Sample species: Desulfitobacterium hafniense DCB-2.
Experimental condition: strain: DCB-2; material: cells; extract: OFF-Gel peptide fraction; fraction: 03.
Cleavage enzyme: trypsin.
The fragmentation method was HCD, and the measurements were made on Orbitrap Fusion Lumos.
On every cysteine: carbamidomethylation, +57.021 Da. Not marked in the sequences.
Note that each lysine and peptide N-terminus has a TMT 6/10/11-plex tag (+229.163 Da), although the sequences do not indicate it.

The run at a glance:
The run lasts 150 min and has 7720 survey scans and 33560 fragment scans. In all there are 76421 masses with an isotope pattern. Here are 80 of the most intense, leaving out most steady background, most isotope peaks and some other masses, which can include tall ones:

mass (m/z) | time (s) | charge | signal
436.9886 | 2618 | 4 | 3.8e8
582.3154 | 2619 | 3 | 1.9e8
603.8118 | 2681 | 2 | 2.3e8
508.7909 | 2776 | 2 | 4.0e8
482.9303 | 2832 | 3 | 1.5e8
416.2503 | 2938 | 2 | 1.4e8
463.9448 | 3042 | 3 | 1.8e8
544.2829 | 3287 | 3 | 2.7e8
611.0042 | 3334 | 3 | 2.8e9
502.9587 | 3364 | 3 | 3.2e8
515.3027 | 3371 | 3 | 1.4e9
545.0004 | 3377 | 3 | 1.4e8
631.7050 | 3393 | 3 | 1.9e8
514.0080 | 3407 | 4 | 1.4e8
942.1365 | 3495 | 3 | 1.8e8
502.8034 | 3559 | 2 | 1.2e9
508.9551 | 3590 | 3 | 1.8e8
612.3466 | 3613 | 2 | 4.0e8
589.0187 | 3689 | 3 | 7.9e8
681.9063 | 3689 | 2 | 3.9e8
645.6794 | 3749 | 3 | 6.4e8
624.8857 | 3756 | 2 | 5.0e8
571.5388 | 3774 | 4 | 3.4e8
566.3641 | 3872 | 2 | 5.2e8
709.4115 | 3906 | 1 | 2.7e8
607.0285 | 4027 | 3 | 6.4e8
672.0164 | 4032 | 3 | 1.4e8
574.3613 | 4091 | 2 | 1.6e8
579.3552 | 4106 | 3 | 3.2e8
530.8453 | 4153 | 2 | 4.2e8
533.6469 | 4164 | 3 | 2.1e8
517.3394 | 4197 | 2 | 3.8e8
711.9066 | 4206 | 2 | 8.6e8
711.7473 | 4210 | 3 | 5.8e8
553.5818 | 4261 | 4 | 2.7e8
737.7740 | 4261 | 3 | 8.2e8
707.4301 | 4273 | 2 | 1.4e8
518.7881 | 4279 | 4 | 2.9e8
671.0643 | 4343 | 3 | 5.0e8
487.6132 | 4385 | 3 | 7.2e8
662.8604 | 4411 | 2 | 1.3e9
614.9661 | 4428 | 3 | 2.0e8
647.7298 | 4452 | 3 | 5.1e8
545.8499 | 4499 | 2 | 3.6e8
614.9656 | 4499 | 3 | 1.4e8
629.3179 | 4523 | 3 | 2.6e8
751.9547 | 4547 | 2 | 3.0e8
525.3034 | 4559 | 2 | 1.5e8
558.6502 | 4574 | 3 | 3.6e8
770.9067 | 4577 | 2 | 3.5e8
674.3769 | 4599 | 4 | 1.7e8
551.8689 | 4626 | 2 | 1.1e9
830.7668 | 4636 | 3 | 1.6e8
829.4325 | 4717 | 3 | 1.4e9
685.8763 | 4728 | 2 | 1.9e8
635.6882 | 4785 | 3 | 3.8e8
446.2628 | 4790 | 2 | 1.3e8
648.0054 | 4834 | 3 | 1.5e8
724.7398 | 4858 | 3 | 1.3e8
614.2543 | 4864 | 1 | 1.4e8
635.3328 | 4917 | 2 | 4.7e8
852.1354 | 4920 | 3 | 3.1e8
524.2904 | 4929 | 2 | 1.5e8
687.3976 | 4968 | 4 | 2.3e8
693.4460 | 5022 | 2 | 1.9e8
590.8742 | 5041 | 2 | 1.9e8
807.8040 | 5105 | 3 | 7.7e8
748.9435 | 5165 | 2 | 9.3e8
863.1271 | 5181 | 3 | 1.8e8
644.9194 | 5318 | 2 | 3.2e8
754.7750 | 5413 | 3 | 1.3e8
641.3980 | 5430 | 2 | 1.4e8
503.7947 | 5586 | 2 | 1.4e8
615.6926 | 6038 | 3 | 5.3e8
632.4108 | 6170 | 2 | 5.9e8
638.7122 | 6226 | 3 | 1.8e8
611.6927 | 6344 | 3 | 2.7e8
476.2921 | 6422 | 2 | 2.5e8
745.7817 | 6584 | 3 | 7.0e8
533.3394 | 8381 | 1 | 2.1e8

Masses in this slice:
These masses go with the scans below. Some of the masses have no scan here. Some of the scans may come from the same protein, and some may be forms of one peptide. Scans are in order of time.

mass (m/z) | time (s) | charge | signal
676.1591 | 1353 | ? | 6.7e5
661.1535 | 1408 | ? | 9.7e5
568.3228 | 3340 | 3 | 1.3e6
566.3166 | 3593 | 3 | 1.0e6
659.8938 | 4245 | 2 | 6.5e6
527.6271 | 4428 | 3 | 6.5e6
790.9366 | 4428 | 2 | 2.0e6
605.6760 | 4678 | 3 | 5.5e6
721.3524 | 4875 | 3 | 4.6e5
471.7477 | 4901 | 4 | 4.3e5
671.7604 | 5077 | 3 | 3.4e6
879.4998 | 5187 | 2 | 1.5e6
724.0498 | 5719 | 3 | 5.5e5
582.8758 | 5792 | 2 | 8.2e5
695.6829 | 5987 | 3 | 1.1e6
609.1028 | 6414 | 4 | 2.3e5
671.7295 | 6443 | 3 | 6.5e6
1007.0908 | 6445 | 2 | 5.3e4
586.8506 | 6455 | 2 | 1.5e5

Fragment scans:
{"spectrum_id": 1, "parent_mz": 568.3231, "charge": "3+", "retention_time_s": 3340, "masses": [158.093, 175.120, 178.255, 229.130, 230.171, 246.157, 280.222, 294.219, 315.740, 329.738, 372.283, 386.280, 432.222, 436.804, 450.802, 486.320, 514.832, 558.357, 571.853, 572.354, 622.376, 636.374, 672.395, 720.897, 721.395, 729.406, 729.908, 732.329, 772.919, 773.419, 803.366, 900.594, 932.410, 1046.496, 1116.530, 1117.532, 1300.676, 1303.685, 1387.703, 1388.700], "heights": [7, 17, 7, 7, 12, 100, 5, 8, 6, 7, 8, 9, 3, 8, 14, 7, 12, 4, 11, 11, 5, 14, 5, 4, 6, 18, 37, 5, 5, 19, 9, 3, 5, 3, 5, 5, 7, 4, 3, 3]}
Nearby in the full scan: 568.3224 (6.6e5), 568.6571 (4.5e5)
Fragment matches: y1 +R (175.120); y2 +A (246.157); y4 +AD (432.222); y7 +GNE (732.329); y8 +A (803.366); y9 +E (932.410); y11 +AL (1116.530); b1^2 +K (294.219); b2^2 +A (329.738); b3^2 +L (386.280); b4 +E (900.594); b4^2 (450.802); b5^2 +A (486.320); b6^2 +G (514.832); b7^2 +N (571.853); b8^2 +E (636.374); b10^2 +AD (729.406); y1-NH3 (158.093); y2-NH3 (229.130); b10-NH3^2 (720.897); tag ion (230.171); b7^2+i (572.354); b10-NH3^2+i (721.395); y11+i (1117.532)
Sequences that fit: {"KALEAGNEADAR": "high"}
Source protein: Phage shock protein A, PspA (Dhaf_3075, B8G037)

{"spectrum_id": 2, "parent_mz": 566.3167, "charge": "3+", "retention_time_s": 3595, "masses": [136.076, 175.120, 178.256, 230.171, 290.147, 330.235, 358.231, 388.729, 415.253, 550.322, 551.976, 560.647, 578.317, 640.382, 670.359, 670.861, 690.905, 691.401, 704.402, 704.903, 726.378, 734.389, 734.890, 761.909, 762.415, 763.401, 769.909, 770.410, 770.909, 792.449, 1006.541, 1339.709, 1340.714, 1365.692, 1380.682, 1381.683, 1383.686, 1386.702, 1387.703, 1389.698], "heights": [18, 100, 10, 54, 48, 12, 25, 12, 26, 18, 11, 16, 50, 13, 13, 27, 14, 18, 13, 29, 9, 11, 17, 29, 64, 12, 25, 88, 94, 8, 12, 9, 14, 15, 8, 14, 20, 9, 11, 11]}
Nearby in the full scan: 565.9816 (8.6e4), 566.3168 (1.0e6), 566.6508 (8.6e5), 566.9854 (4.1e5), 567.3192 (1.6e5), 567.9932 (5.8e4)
Fragment matches: y1 +R (175.120); y2 +D (290.147); y4^2 +KE (388.729); y6 +TE (1006.541); y9 +GYI (1339.709); y9^2 (670.359); b1 +Q (358.231); b2 +G (415.253); b3 +Y (578.317); b4 +I (691.401); b5 +T (792.449); b8^2 +EKE (704.402); b9^2 +D (761.909); a1 (330.235); a3 (550.322); precursor-NH3^3 (560.647); immonium Y (136.076); tag ion (230.171); y9+i (1340.714)
Sequences that fit: {"QGYITEKEDR": "high"}
Source protein: ATPase associated with various cellular activities AAA_5 (Dhaf_4082, B8FT75)

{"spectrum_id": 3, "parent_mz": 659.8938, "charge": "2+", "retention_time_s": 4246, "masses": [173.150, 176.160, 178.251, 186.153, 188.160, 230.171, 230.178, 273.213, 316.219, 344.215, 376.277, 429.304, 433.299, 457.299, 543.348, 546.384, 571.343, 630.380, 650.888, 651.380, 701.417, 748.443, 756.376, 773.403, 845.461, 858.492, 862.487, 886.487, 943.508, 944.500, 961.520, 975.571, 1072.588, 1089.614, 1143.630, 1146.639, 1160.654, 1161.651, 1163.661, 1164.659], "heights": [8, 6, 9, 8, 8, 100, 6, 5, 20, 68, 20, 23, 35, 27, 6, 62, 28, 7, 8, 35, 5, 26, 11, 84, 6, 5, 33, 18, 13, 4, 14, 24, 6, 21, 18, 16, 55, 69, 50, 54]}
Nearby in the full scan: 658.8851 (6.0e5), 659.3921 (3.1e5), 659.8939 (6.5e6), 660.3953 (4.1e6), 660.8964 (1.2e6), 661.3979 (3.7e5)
Fragment matches: y1 +K (376.277); y2 +G (433.299); y3 +L (546.384); y5 +SD (748.443); y6 +N (862.487); y7 +L (975.571); b1 +N (344.215); b2 +L (457.299); b3 +N (571.343); b5 +SD (773.403); b6 +L (886.487); b7 +G (943.508); y6-NH3 (845.461); b5-NH3 (756.376); a1 (316.219); a2 (429.304); a3 (543.348); a6 (858.492); precursor-H2O^2 (650.888); precursor-NH3^2 (651.380); tag ion (230.171)
Sequences that fit: {"NLNSDLGK": "high"}
Source protein: Phage shock protein A, PspA (Dhaf_3075, B8G037)

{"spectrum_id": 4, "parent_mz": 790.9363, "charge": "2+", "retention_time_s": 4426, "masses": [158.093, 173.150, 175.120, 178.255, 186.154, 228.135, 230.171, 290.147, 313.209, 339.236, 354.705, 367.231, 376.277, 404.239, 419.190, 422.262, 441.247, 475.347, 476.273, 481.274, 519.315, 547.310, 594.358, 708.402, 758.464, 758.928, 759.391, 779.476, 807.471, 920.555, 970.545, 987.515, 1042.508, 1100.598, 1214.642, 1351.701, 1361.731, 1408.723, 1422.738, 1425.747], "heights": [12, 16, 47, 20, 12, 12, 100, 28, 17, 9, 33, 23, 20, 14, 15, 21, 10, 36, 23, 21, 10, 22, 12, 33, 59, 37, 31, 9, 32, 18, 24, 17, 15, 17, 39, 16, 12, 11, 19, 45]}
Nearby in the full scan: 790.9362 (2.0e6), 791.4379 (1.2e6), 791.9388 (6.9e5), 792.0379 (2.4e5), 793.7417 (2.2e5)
Fragment matches: y1 +R (175.120); y2 +D (290.147); y3 +E (419.190); y8 (987.515); y9 +L (1100.598); y10 +N (1214.642); b1 +H (367.231); b2 +N (481.274); b3 +L (594.358); b4 +N (708.402); b5 +V (807.471); b5^2 (404.239); b6 +I (920.555); y1-NH3 (158.093); a1 (339.236); a5 (779.476); int(NLNV) (441.247); tag ion (230.171)
Sequences that fit: {"HNLNVILEEDR": "high"}
Source protein: Arylsulfotransferase (Dhaf_0171, B8FZF6)

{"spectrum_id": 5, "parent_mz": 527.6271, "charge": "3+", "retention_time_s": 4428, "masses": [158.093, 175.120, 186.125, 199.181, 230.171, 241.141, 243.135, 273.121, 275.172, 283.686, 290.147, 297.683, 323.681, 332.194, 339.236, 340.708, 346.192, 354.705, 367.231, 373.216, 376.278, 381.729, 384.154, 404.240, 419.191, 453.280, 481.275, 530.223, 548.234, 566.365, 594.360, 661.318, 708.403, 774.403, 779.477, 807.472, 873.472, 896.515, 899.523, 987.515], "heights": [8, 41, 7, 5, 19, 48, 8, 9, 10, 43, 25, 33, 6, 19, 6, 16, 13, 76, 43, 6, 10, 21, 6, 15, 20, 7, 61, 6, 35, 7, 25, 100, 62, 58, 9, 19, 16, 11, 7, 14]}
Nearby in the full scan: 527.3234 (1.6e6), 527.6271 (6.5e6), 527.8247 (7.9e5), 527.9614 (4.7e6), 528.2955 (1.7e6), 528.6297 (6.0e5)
Same neutral mass as scan 4, in a different charge state and at about the same time. Shared peaks include scan 4's b3, b4, b5, b5^2, y1, y2, y3 and y8.
Fragment matches: y1 +R (175.120); y2 +D (290.147); y3 +E (419.191); y4 +E (548.234); y5 +L (661.318); y6 +I (774.403); y7 +V (873.472); y8 +N (987.515); b1 +H (367.231); b2 +N (481.275); b2^2 (241.141); b3 +L (594.360); b3^2 (297.683); b4 +N (708.403); b4^2 (354.705); b5 +V (807.472); b5^2 (404.240); y1-NH3 (158.093); y2-NH3 (273.121); y4-H2O (530.223); b4-NH3^2 (346.192); a1 (339.236); a2 (453.280); a3 (566.365); a5 (779.477); int(LE) (243.135); tag ion (230.171)
Sequences that fit: {"HNLNVILEEDR": "high"}
Source protein: Arylsulfotransferase (Dhaf_0171, B8FZF6)

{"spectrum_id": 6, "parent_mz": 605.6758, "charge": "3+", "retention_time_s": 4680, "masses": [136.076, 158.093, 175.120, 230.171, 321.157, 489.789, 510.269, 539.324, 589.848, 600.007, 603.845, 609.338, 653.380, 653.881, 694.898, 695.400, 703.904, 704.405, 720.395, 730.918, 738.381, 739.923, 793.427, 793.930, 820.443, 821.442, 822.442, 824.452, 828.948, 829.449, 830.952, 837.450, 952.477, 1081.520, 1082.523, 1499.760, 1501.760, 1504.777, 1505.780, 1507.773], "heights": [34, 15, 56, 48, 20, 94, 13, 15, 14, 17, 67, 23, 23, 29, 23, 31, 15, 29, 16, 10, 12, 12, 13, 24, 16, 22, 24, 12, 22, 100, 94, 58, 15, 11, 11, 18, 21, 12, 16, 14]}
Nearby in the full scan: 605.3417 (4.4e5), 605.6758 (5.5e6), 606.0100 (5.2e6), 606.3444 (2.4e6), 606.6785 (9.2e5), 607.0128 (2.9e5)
Fragment matches: y1 +R (175.120); y4 +TAY (510.269); y5 +V (609.338); y6 +E (738.381); y7 +V (837.450); y8 +D (952.477); y9 +E (1081.520); b4^2 (489.789); b5^2 +V (539.324); b6^2 +E (603.845); b7^2 +V (653.380); b8^2 +T (703.904); y1-NH3 (158.093); y2-NH3 (321.157); b8-H2O^2 (694.898); immonium Y (136.076); tag ion (230.171); b7^2+i (653.881); b8-H2O^2+i (695.400); y9+i (1082.523)
Sequences that fit: {"FKEDVEVTAYR": "high"}
Source protein: Histidine kinase (Dhaf_0099, B8FY63)

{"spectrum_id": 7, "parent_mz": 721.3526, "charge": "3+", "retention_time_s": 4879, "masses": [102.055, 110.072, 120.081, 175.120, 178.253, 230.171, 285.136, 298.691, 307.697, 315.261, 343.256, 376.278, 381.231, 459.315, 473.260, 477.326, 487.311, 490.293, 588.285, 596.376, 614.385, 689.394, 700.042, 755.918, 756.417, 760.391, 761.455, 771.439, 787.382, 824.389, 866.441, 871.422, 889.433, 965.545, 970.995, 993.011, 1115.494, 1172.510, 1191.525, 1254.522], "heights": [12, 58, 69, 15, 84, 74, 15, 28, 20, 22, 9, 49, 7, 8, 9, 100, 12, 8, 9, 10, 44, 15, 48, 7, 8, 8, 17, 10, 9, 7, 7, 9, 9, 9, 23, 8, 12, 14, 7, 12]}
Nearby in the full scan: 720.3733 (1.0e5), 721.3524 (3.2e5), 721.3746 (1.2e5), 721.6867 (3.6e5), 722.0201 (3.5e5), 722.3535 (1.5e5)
Fragment matches: y1 +K (376.278); y2 +T (477.326); y3 +H (614.385); y3^2 (307.697); y4 +F (761.455); y4^2 (381.231); y6 +GF (965.545); b1 +I (343.256); b5 (824.389); b9 (1254.522); y2-H2O (459.315); y3-H2O (596.376); y3-H2O^2 (298.691); a1 (315.261); int(FH) (285.136); immonium E (102.055); immonium H (110.072); immonium F (120.081); tag ion (230.171)
Sequences that fit: {"IM(+31.99)SCAEEDGFFHTK": "fairly high"}
Source protein: Phosphoribulokinase/uridine kinase (Dhaf_3054, B8G016)

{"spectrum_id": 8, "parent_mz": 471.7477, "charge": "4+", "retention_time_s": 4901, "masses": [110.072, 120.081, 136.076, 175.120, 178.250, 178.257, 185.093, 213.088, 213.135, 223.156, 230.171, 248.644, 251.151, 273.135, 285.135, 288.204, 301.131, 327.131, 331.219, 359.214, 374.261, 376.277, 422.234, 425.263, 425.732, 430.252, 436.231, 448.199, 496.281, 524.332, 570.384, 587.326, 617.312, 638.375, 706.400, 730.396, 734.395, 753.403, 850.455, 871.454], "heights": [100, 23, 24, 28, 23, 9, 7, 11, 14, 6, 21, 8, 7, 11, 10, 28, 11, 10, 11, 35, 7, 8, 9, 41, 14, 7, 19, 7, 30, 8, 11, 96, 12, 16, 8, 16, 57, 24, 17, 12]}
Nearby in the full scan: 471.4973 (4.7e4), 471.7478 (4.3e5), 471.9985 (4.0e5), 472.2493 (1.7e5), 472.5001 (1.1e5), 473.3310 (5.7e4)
Fragment matches: y1 +R (175.120); y2 +L (288.204); y3 +H (425.263); y3^2 (213.135); y4 +V (524.332); y5 +N (638.375); y6 +D (753.403); y7 +P (850.455); y7^2 (425.732); b1 +E (359.214); b3 +LD (587.326); b4 +F (734.395); b5 +H (871.454); b5^2 (436.231); a1 (331.219); a4 (706.400); int(PD-CO) (185.093); int(PD) (213.088); int(HL-CO) (223.156); int(HL) (251.151); int(HY-CO) (273.135); int(FH) (285.135); int(HY) (301.131); int(PDN) (327.131); int(FHY) (448.199); immonium H (110.072); immonium F (120.081); immonium Y (136.076); tag ion (230.171)
Sequences that fit: {"ELDFHYPDNVHLR": "high"}
Source protein: Acetolactate synthase (Dhaf_3617, B8FQU7)

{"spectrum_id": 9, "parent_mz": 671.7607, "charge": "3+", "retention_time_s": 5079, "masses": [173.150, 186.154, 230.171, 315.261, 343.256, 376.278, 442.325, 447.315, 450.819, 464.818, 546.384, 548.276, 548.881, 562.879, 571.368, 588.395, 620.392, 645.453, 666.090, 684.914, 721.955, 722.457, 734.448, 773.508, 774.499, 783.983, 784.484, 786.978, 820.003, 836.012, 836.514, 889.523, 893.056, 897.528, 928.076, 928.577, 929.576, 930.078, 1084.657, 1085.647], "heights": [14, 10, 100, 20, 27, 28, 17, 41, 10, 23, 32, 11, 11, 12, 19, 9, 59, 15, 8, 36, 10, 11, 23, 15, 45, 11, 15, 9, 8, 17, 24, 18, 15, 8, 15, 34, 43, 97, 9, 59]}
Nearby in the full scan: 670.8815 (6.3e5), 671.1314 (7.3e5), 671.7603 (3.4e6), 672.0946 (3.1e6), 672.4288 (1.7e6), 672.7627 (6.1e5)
Fragment matches: y1 +K (376.278); y2 +A (447.315); y3 +V (546.384); y4 +V (645.453); y5 +E (774.499); y6 +D (889.523); y8 +PV (1085.647); y9^2 +K (721.955); y11^2 +VE (836.012); b1 +I (343.256); b2 +V (442.325); b3 +E (571.368); b4^2 +K (464.818); b6^2 +PV (562.879); b7^2 +D (620.392); b8^2 +E (684.914); b9^2 +V (734.448); b10^2 +V (783.983); a1 (315.261); precursor-NH3^3 (666.090); tag ion (230.171); y9^2+i (722.457); b10^2+i (784.484); y11^2+i (836.514)
Sequences that fit: {"IVEKPVDEVVAK": "high"}
Source protein: NLP/P60 protein (Dhaf_2593, B8FVB1)

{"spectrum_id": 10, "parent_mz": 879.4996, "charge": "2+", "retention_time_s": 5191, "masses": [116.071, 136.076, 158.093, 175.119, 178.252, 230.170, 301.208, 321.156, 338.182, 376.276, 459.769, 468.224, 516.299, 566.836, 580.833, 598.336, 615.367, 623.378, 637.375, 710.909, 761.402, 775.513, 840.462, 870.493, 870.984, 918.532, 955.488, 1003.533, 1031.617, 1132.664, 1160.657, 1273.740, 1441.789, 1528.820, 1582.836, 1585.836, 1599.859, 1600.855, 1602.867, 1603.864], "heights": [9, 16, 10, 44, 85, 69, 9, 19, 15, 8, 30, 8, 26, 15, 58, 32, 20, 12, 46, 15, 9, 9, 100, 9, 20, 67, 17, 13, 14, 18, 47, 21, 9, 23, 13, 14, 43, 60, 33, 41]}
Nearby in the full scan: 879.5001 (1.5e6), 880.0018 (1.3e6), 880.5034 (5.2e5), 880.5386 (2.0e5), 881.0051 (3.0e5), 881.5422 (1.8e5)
Fragment matches: y1 +R (175.119); y2 +Y (338.182); y4 +LF (598.336); y6 +LE (840.462); y7 +D (955.488); y9 +KE (1441.789); b4 (918.532); b5 +L (1031.617); b6 +E (1160.657); b6^2 (580.833); b7 +L (1273.740); b7^2 (637.375); b8^2 +F (710.909); y1-NH3 (158.093); y2-NH3 (321.156); y3-NH3 (468.224); a3 (775.513); a6 (1132.664); precursor-H2O^2 (870.493); precursor-NH3^2 (870.984); immonium Y (136.076); tag ion (230.170)
Sequences that fit: {"SKEDLELFYR": "high"}
Source protein: ATPase associated with various cellular activities AAA_5 (Dhaf_4082, B8FT75)

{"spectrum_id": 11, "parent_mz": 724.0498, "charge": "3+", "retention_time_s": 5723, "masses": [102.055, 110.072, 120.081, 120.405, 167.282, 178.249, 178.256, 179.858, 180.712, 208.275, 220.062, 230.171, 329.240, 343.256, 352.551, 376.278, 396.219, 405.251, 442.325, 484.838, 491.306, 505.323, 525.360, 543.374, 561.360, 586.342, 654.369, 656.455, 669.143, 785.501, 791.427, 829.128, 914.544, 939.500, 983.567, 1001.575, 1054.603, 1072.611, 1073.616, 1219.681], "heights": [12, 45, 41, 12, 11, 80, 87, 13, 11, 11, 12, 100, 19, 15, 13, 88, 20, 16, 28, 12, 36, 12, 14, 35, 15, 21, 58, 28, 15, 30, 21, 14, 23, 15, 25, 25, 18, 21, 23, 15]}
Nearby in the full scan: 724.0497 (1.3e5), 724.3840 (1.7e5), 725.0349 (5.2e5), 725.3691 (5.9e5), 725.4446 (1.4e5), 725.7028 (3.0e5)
Fragment matches: y1 +K (376.278); y2 +D (491.306); y3 +Y (654.369); y4 +H (791.427); y4^2 (396.219); b1 +V (329.240); b2 +L (442.325); b3 +T (543.374); b4 +L (656.455); b5 +E (785.501); b6 +E (914.544); b7 +S (1001.575); b8 +A (1072.611); b9 +F (1219.681); b3-H2O (525.360); b7-H2O (983.567); b8-H2O (1054.603); immonium E (102.055); immonium H (110.072); immonium F (120.081); tag ion (230.171); b8+i (1073.616)
Sequences that fit: {"VLTLEESAFCHYDK": "high"}
Source protein: Formylmethanofuran dehydrogenase subunit E region (Dhaf_2992, B8FYU2)

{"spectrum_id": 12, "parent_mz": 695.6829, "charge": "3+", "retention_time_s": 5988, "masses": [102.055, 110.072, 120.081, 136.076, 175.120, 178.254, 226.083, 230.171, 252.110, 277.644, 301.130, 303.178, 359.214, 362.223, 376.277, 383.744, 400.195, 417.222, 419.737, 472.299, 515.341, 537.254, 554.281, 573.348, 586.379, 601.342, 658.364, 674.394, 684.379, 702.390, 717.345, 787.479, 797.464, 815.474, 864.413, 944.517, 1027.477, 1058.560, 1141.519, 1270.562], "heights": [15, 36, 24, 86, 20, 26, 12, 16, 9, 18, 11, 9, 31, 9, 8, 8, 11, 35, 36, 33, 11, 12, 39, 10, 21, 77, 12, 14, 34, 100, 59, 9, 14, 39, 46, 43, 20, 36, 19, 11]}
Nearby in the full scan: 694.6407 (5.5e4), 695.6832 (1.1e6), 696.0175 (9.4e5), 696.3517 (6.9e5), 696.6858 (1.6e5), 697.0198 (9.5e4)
Fragment matches: y1 +R (175.120); y2 +Q (303.178); y3 +N (417.222); y4 +H (554.281); y4^2 (277.644); y5 +Y (717.345); y6 +F (864.413); y7 +Y (1027.477); y8 +N (1141.519); y9 +E (1270.562); b1 +E (359.214); b2 +L (472.299); b3 +E (601.342); b4 +T (702.390); b5 +L (815.474); b6 +E (944.517); b7 +N (1058.560); y3-NH3 (400.195); y4-NH3 (537.254); b4-H2O (684.379); b5-H2O (797.464); a3 (573.348); a4 (674.394); a5 (787.479); int(HN) (252.110); int(YH) (301.130); immonium E (102.055); immonium H (110.072); immonium F (120.081); immonium Y (136.076); tag ion (230.171)
Sequences that fit: {"ELETLENYFYHNQR": "high"}
Source protein: Histidine kinase (Dhaf_0099, B8FY63)

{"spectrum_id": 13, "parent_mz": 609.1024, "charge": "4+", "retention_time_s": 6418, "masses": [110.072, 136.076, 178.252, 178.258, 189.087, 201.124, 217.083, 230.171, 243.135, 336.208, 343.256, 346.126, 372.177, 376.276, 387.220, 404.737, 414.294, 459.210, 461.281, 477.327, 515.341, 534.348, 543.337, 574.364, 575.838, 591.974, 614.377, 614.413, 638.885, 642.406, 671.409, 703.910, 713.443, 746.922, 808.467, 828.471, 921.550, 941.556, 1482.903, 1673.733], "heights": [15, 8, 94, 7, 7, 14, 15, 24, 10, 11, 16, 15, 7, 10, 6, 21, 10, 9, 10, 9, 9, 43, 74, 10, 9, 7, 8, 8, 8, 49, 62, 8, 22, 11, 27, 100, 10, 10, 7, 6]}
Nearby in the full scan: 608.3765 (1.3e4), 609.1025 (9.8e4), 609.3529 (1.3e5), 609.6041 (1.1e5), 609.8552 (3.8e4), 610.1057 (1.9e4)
Fragment matches: y1 +K (376.276); y2 +T (477.327); y3 +G (534.348); y4 +H (671.409); y4^2 (336.208); y5 +H (808.467); y5^2 (404.737); y6 +I (921.550); y6^2 (461.281); y8^2 +II (574.364); y9^2 +E (638.885); y11^2 +SE (746.922); b1 +I (343.256); b2 +A (414.294); b3 +E (543.337); b4 +V (642.406); b5 +A (713.443); b6 +D (828.471); b7 +L (941.556); a3 (515.341); a4 (614.413); int(SE-CO) (189.087); int(LS) (201.124); int(SE) (217.083); int(EI) (243.135); int(SEE) (346.126); int(EEI) (372.177); int(LSEE) (459.210); immonium H (110.072); tag ion (230.171)
Sequences that fit: {"IAEVADLSEEIIIHHGTK": "high"}
Source protein: Transcriptional regulator, XRE family (Dhaf_1035, B8FZM1)

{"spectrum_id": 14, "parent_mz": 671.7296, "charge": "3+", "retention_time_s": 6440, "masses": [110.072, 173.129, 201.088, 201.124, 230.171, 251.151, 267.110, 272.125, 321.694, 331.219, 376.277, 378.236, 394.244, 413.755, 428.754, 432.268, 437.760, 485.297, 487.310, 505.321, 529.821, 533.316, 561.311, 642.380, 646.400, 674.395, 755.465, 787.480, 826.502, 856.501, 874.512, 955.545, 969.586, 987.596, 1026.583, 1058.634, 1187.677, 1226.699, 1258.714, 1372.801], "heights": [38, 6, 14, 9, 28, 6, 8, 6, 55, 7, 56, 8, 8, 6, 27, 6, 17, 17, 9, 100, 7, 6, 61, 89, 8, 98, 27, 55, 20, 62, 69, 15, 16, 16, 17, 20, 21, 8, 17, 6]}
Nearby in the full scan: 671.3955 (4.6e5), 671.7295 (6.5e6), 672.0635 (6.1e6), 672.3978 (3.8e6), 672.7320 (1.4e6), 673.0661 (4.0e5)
Fragment matches: y1 +K (376.277); y2 +E (505.321); y3 +H (642.380); y3^2 (321.694); y4 +L (755.465); y4^2 (378.236); y5 +A (826.502); y5^2 (413.755); y6 +E (955.545); y7 +A (1026.583); y9 +SL (1226.699); b1 +T (331.219); b2 +T (432.268); b3 +E (561.311); b4 +L (674.395); b5 +I (787.480); b6 +S (874.512); b7 +L (987.596); b8 +A (1058.634); b9 +E (1187.677); b10 +A (1258.714); y2-H2O (487.310); b6-H2O (856.501); b7-H2O (969.586); a3 (533.316); a4 (646.400); int(IS-CO) (173.129); int(AE) (201.088); int(IS) (201.124); int(LH) (251.151); int(HE) (267.110); int(AEA) (272.125); immonium H (110.072); tag ion (230.171)
Sequences that fit: {"TTELISLAEALHEK": "high"}
Source protein: Phosphoribulokinase/uridine kinase (Dhaf_3054, B8G016)

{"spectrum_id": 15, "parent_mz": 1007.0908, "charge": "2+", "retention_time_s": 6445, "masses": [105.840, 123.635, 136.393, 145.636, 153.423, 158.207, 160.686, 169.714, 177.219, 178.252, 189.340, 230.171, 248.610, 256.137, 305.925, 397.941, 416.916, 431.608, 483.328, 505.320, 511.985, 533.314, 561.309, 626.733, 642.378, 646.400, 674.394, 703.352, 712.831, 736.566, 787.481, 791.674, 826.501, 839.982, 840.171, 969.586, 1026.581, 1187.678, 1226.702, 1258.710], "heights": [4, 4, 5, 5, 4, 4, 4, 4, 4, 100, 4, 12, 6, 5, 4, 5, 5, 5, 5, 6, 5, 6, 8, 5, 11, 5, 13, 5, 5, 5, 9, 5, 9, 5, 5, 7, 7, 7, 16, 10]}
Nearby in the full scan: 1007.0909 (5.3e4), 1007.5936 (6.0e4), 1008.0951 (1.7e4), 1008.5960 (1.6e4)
The same neutral mass as scan 14, in a different charge state and at about the same time. Shared peaks include scan 14's b5, b9, b10, y2, y3, y5, y7 and y9.
Fragment matches: y2 +EK (505.320); y3 +H (642.378); y5 +AL (826.501); y7 +AE (1026.581); y9 +SL (1226.702); b3 +TTE (561.309); b4 +L (674.394); b5 +I (787.481); b9 (1187.678); b10 +A (1258.710); b7-H2O (969.586); a3 (533.314); a4 (646.400); tag ion (230.171)
Sequences that fit: {"TTELISLAEALHEK": "high"}
Source protein: Phosphoribulokinase/uridine kinase (Dhaf_3054, B8G016)

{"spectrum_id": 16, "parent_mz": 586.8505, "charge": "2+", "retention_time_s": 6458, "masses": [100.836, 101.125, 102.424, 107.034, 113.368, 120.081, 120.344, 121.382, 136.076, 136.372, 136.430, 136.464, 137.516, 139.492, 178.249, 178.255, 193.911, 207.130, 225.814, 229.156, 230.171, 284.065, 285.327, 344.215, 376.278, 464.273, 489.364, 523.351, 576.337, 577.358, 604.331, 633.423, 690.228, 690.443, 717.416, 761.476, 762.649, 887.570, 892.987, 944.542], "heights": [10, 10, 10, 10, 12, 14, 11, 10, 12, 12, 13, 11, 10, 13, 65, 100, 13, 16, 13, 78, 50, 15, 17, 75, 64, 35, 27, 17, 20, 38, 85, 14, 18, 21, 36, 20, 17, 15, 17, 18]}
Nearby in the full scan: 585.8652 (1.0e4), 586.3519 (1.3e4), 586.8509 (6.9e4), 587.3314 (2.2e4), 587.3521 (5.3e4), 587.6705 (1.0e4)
Fragment matches: y2 +PL (229.156); b1 +N (344.215); b3 +PY (604.331); b4 +I (717.416); b6 +IN (944.542); a3 (576.337); immonium Y (136.076); tag ion (230.171)
Sequences that fit: {"NPYIINPL": "fairly high"}
Source protein: Arylsulfotransferase (Dhaf_0171, B8FZF6)

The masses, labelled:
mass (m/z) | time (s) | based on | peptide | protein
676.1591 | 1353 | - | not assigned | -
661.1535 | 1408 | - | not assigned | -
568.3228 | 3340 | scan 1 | KALEAGNEADAR | Phage shock protein A, PspA (B8G037)
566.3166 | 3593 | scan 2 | QGYITEKEDR | ATPase associated with various cellular activities AAA_5 (B8FT75)
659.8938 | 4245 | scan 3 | NLNSDLGK | Phage shock protein A, PspA (B8G037)
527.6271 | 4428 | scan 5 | HNLNVILEEDR | Arylsulfotransferase (B8FZF6)
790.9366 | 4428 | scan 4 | HNLNVILEEDR | Arylsulfotransferase (B8FZF6)
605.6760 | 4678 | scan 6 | FKEDVEVTAYR | Histidine kinase (B8FY63)
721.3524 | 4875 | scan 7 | IM(+31.99)SCAEEDGFFHTK | Phosphoribulokinase/uridine kinase (B8G016)
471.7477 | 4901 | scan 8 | ELDFHYPDNVHLR | Acetolactate synthase (B8FQU7)
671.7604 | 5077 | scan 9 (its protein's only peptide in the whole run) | IVEKPVDEVVAK | NLP/P60 protein (B8FVB1) (rests on one peptide)
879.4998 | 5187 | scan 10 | SKEDLELFYR | ATPase associated with various cellular activities AAA_5 (B8FT75)
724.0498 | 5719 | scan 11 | VLTLEESAFCHYDK | Formylmethanofuran dehydrogenase subunit E region (B8FYU2)
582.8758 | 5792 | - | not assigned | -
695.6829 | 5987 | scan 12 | ELETLENYFYHNQR | Histidine kinase (B8FY63)
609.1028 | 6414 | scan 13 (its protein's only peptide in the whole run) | IAEVADLSEEIIIHHGTK | Transcriptional regulator, XRE family (B8FZM1) (rests on one peptide)
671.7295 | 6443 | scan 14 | TTELISLAEALHEK | Phosphoribulokinase/uridine kinase (B8G016)
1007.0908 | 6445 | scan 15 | TTELISLAEALHEK | Phosphoribulokinase/uridine kinase (B8G016)
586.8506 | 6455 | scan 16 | NPYIINPL | Arylsulfotransferase (B8FZF6)

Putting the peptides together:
- Scans 1 and 3: 2 peptides of Phage shock protein A, PspA (Dhaf_3075, B8G037). These scans cover residues 35-42 and 77-88 of its 225 residues.
- Scans 2 and 10: 2 peptides of ATPase associated with various cellular activities AAA_5 (Dhaf_4082, B8FT75). These scans cover residues 17-26 and 271-280 of its 294 residues.
- Scans 4, 5 and 16: 2 peptides of Arylsulfotransferase (Dhaf_0171, B8FZF6). These scans cover residues 41-48 and 534-544 of its 626 residues.
- Scans 6 and 12: 2 peptides of Histidine kinase (Dhaf_0099, B8FY63). These scans cover residues 465-478 and 684-694 of its 785 residues.
- Scans 7, 14 and 15: 2 peptides of Phosphoribulokinase/uridine kinase (Dhaf_3054, B8G016). These scans cover residues 73-86 and 170-183 of its 462 residues.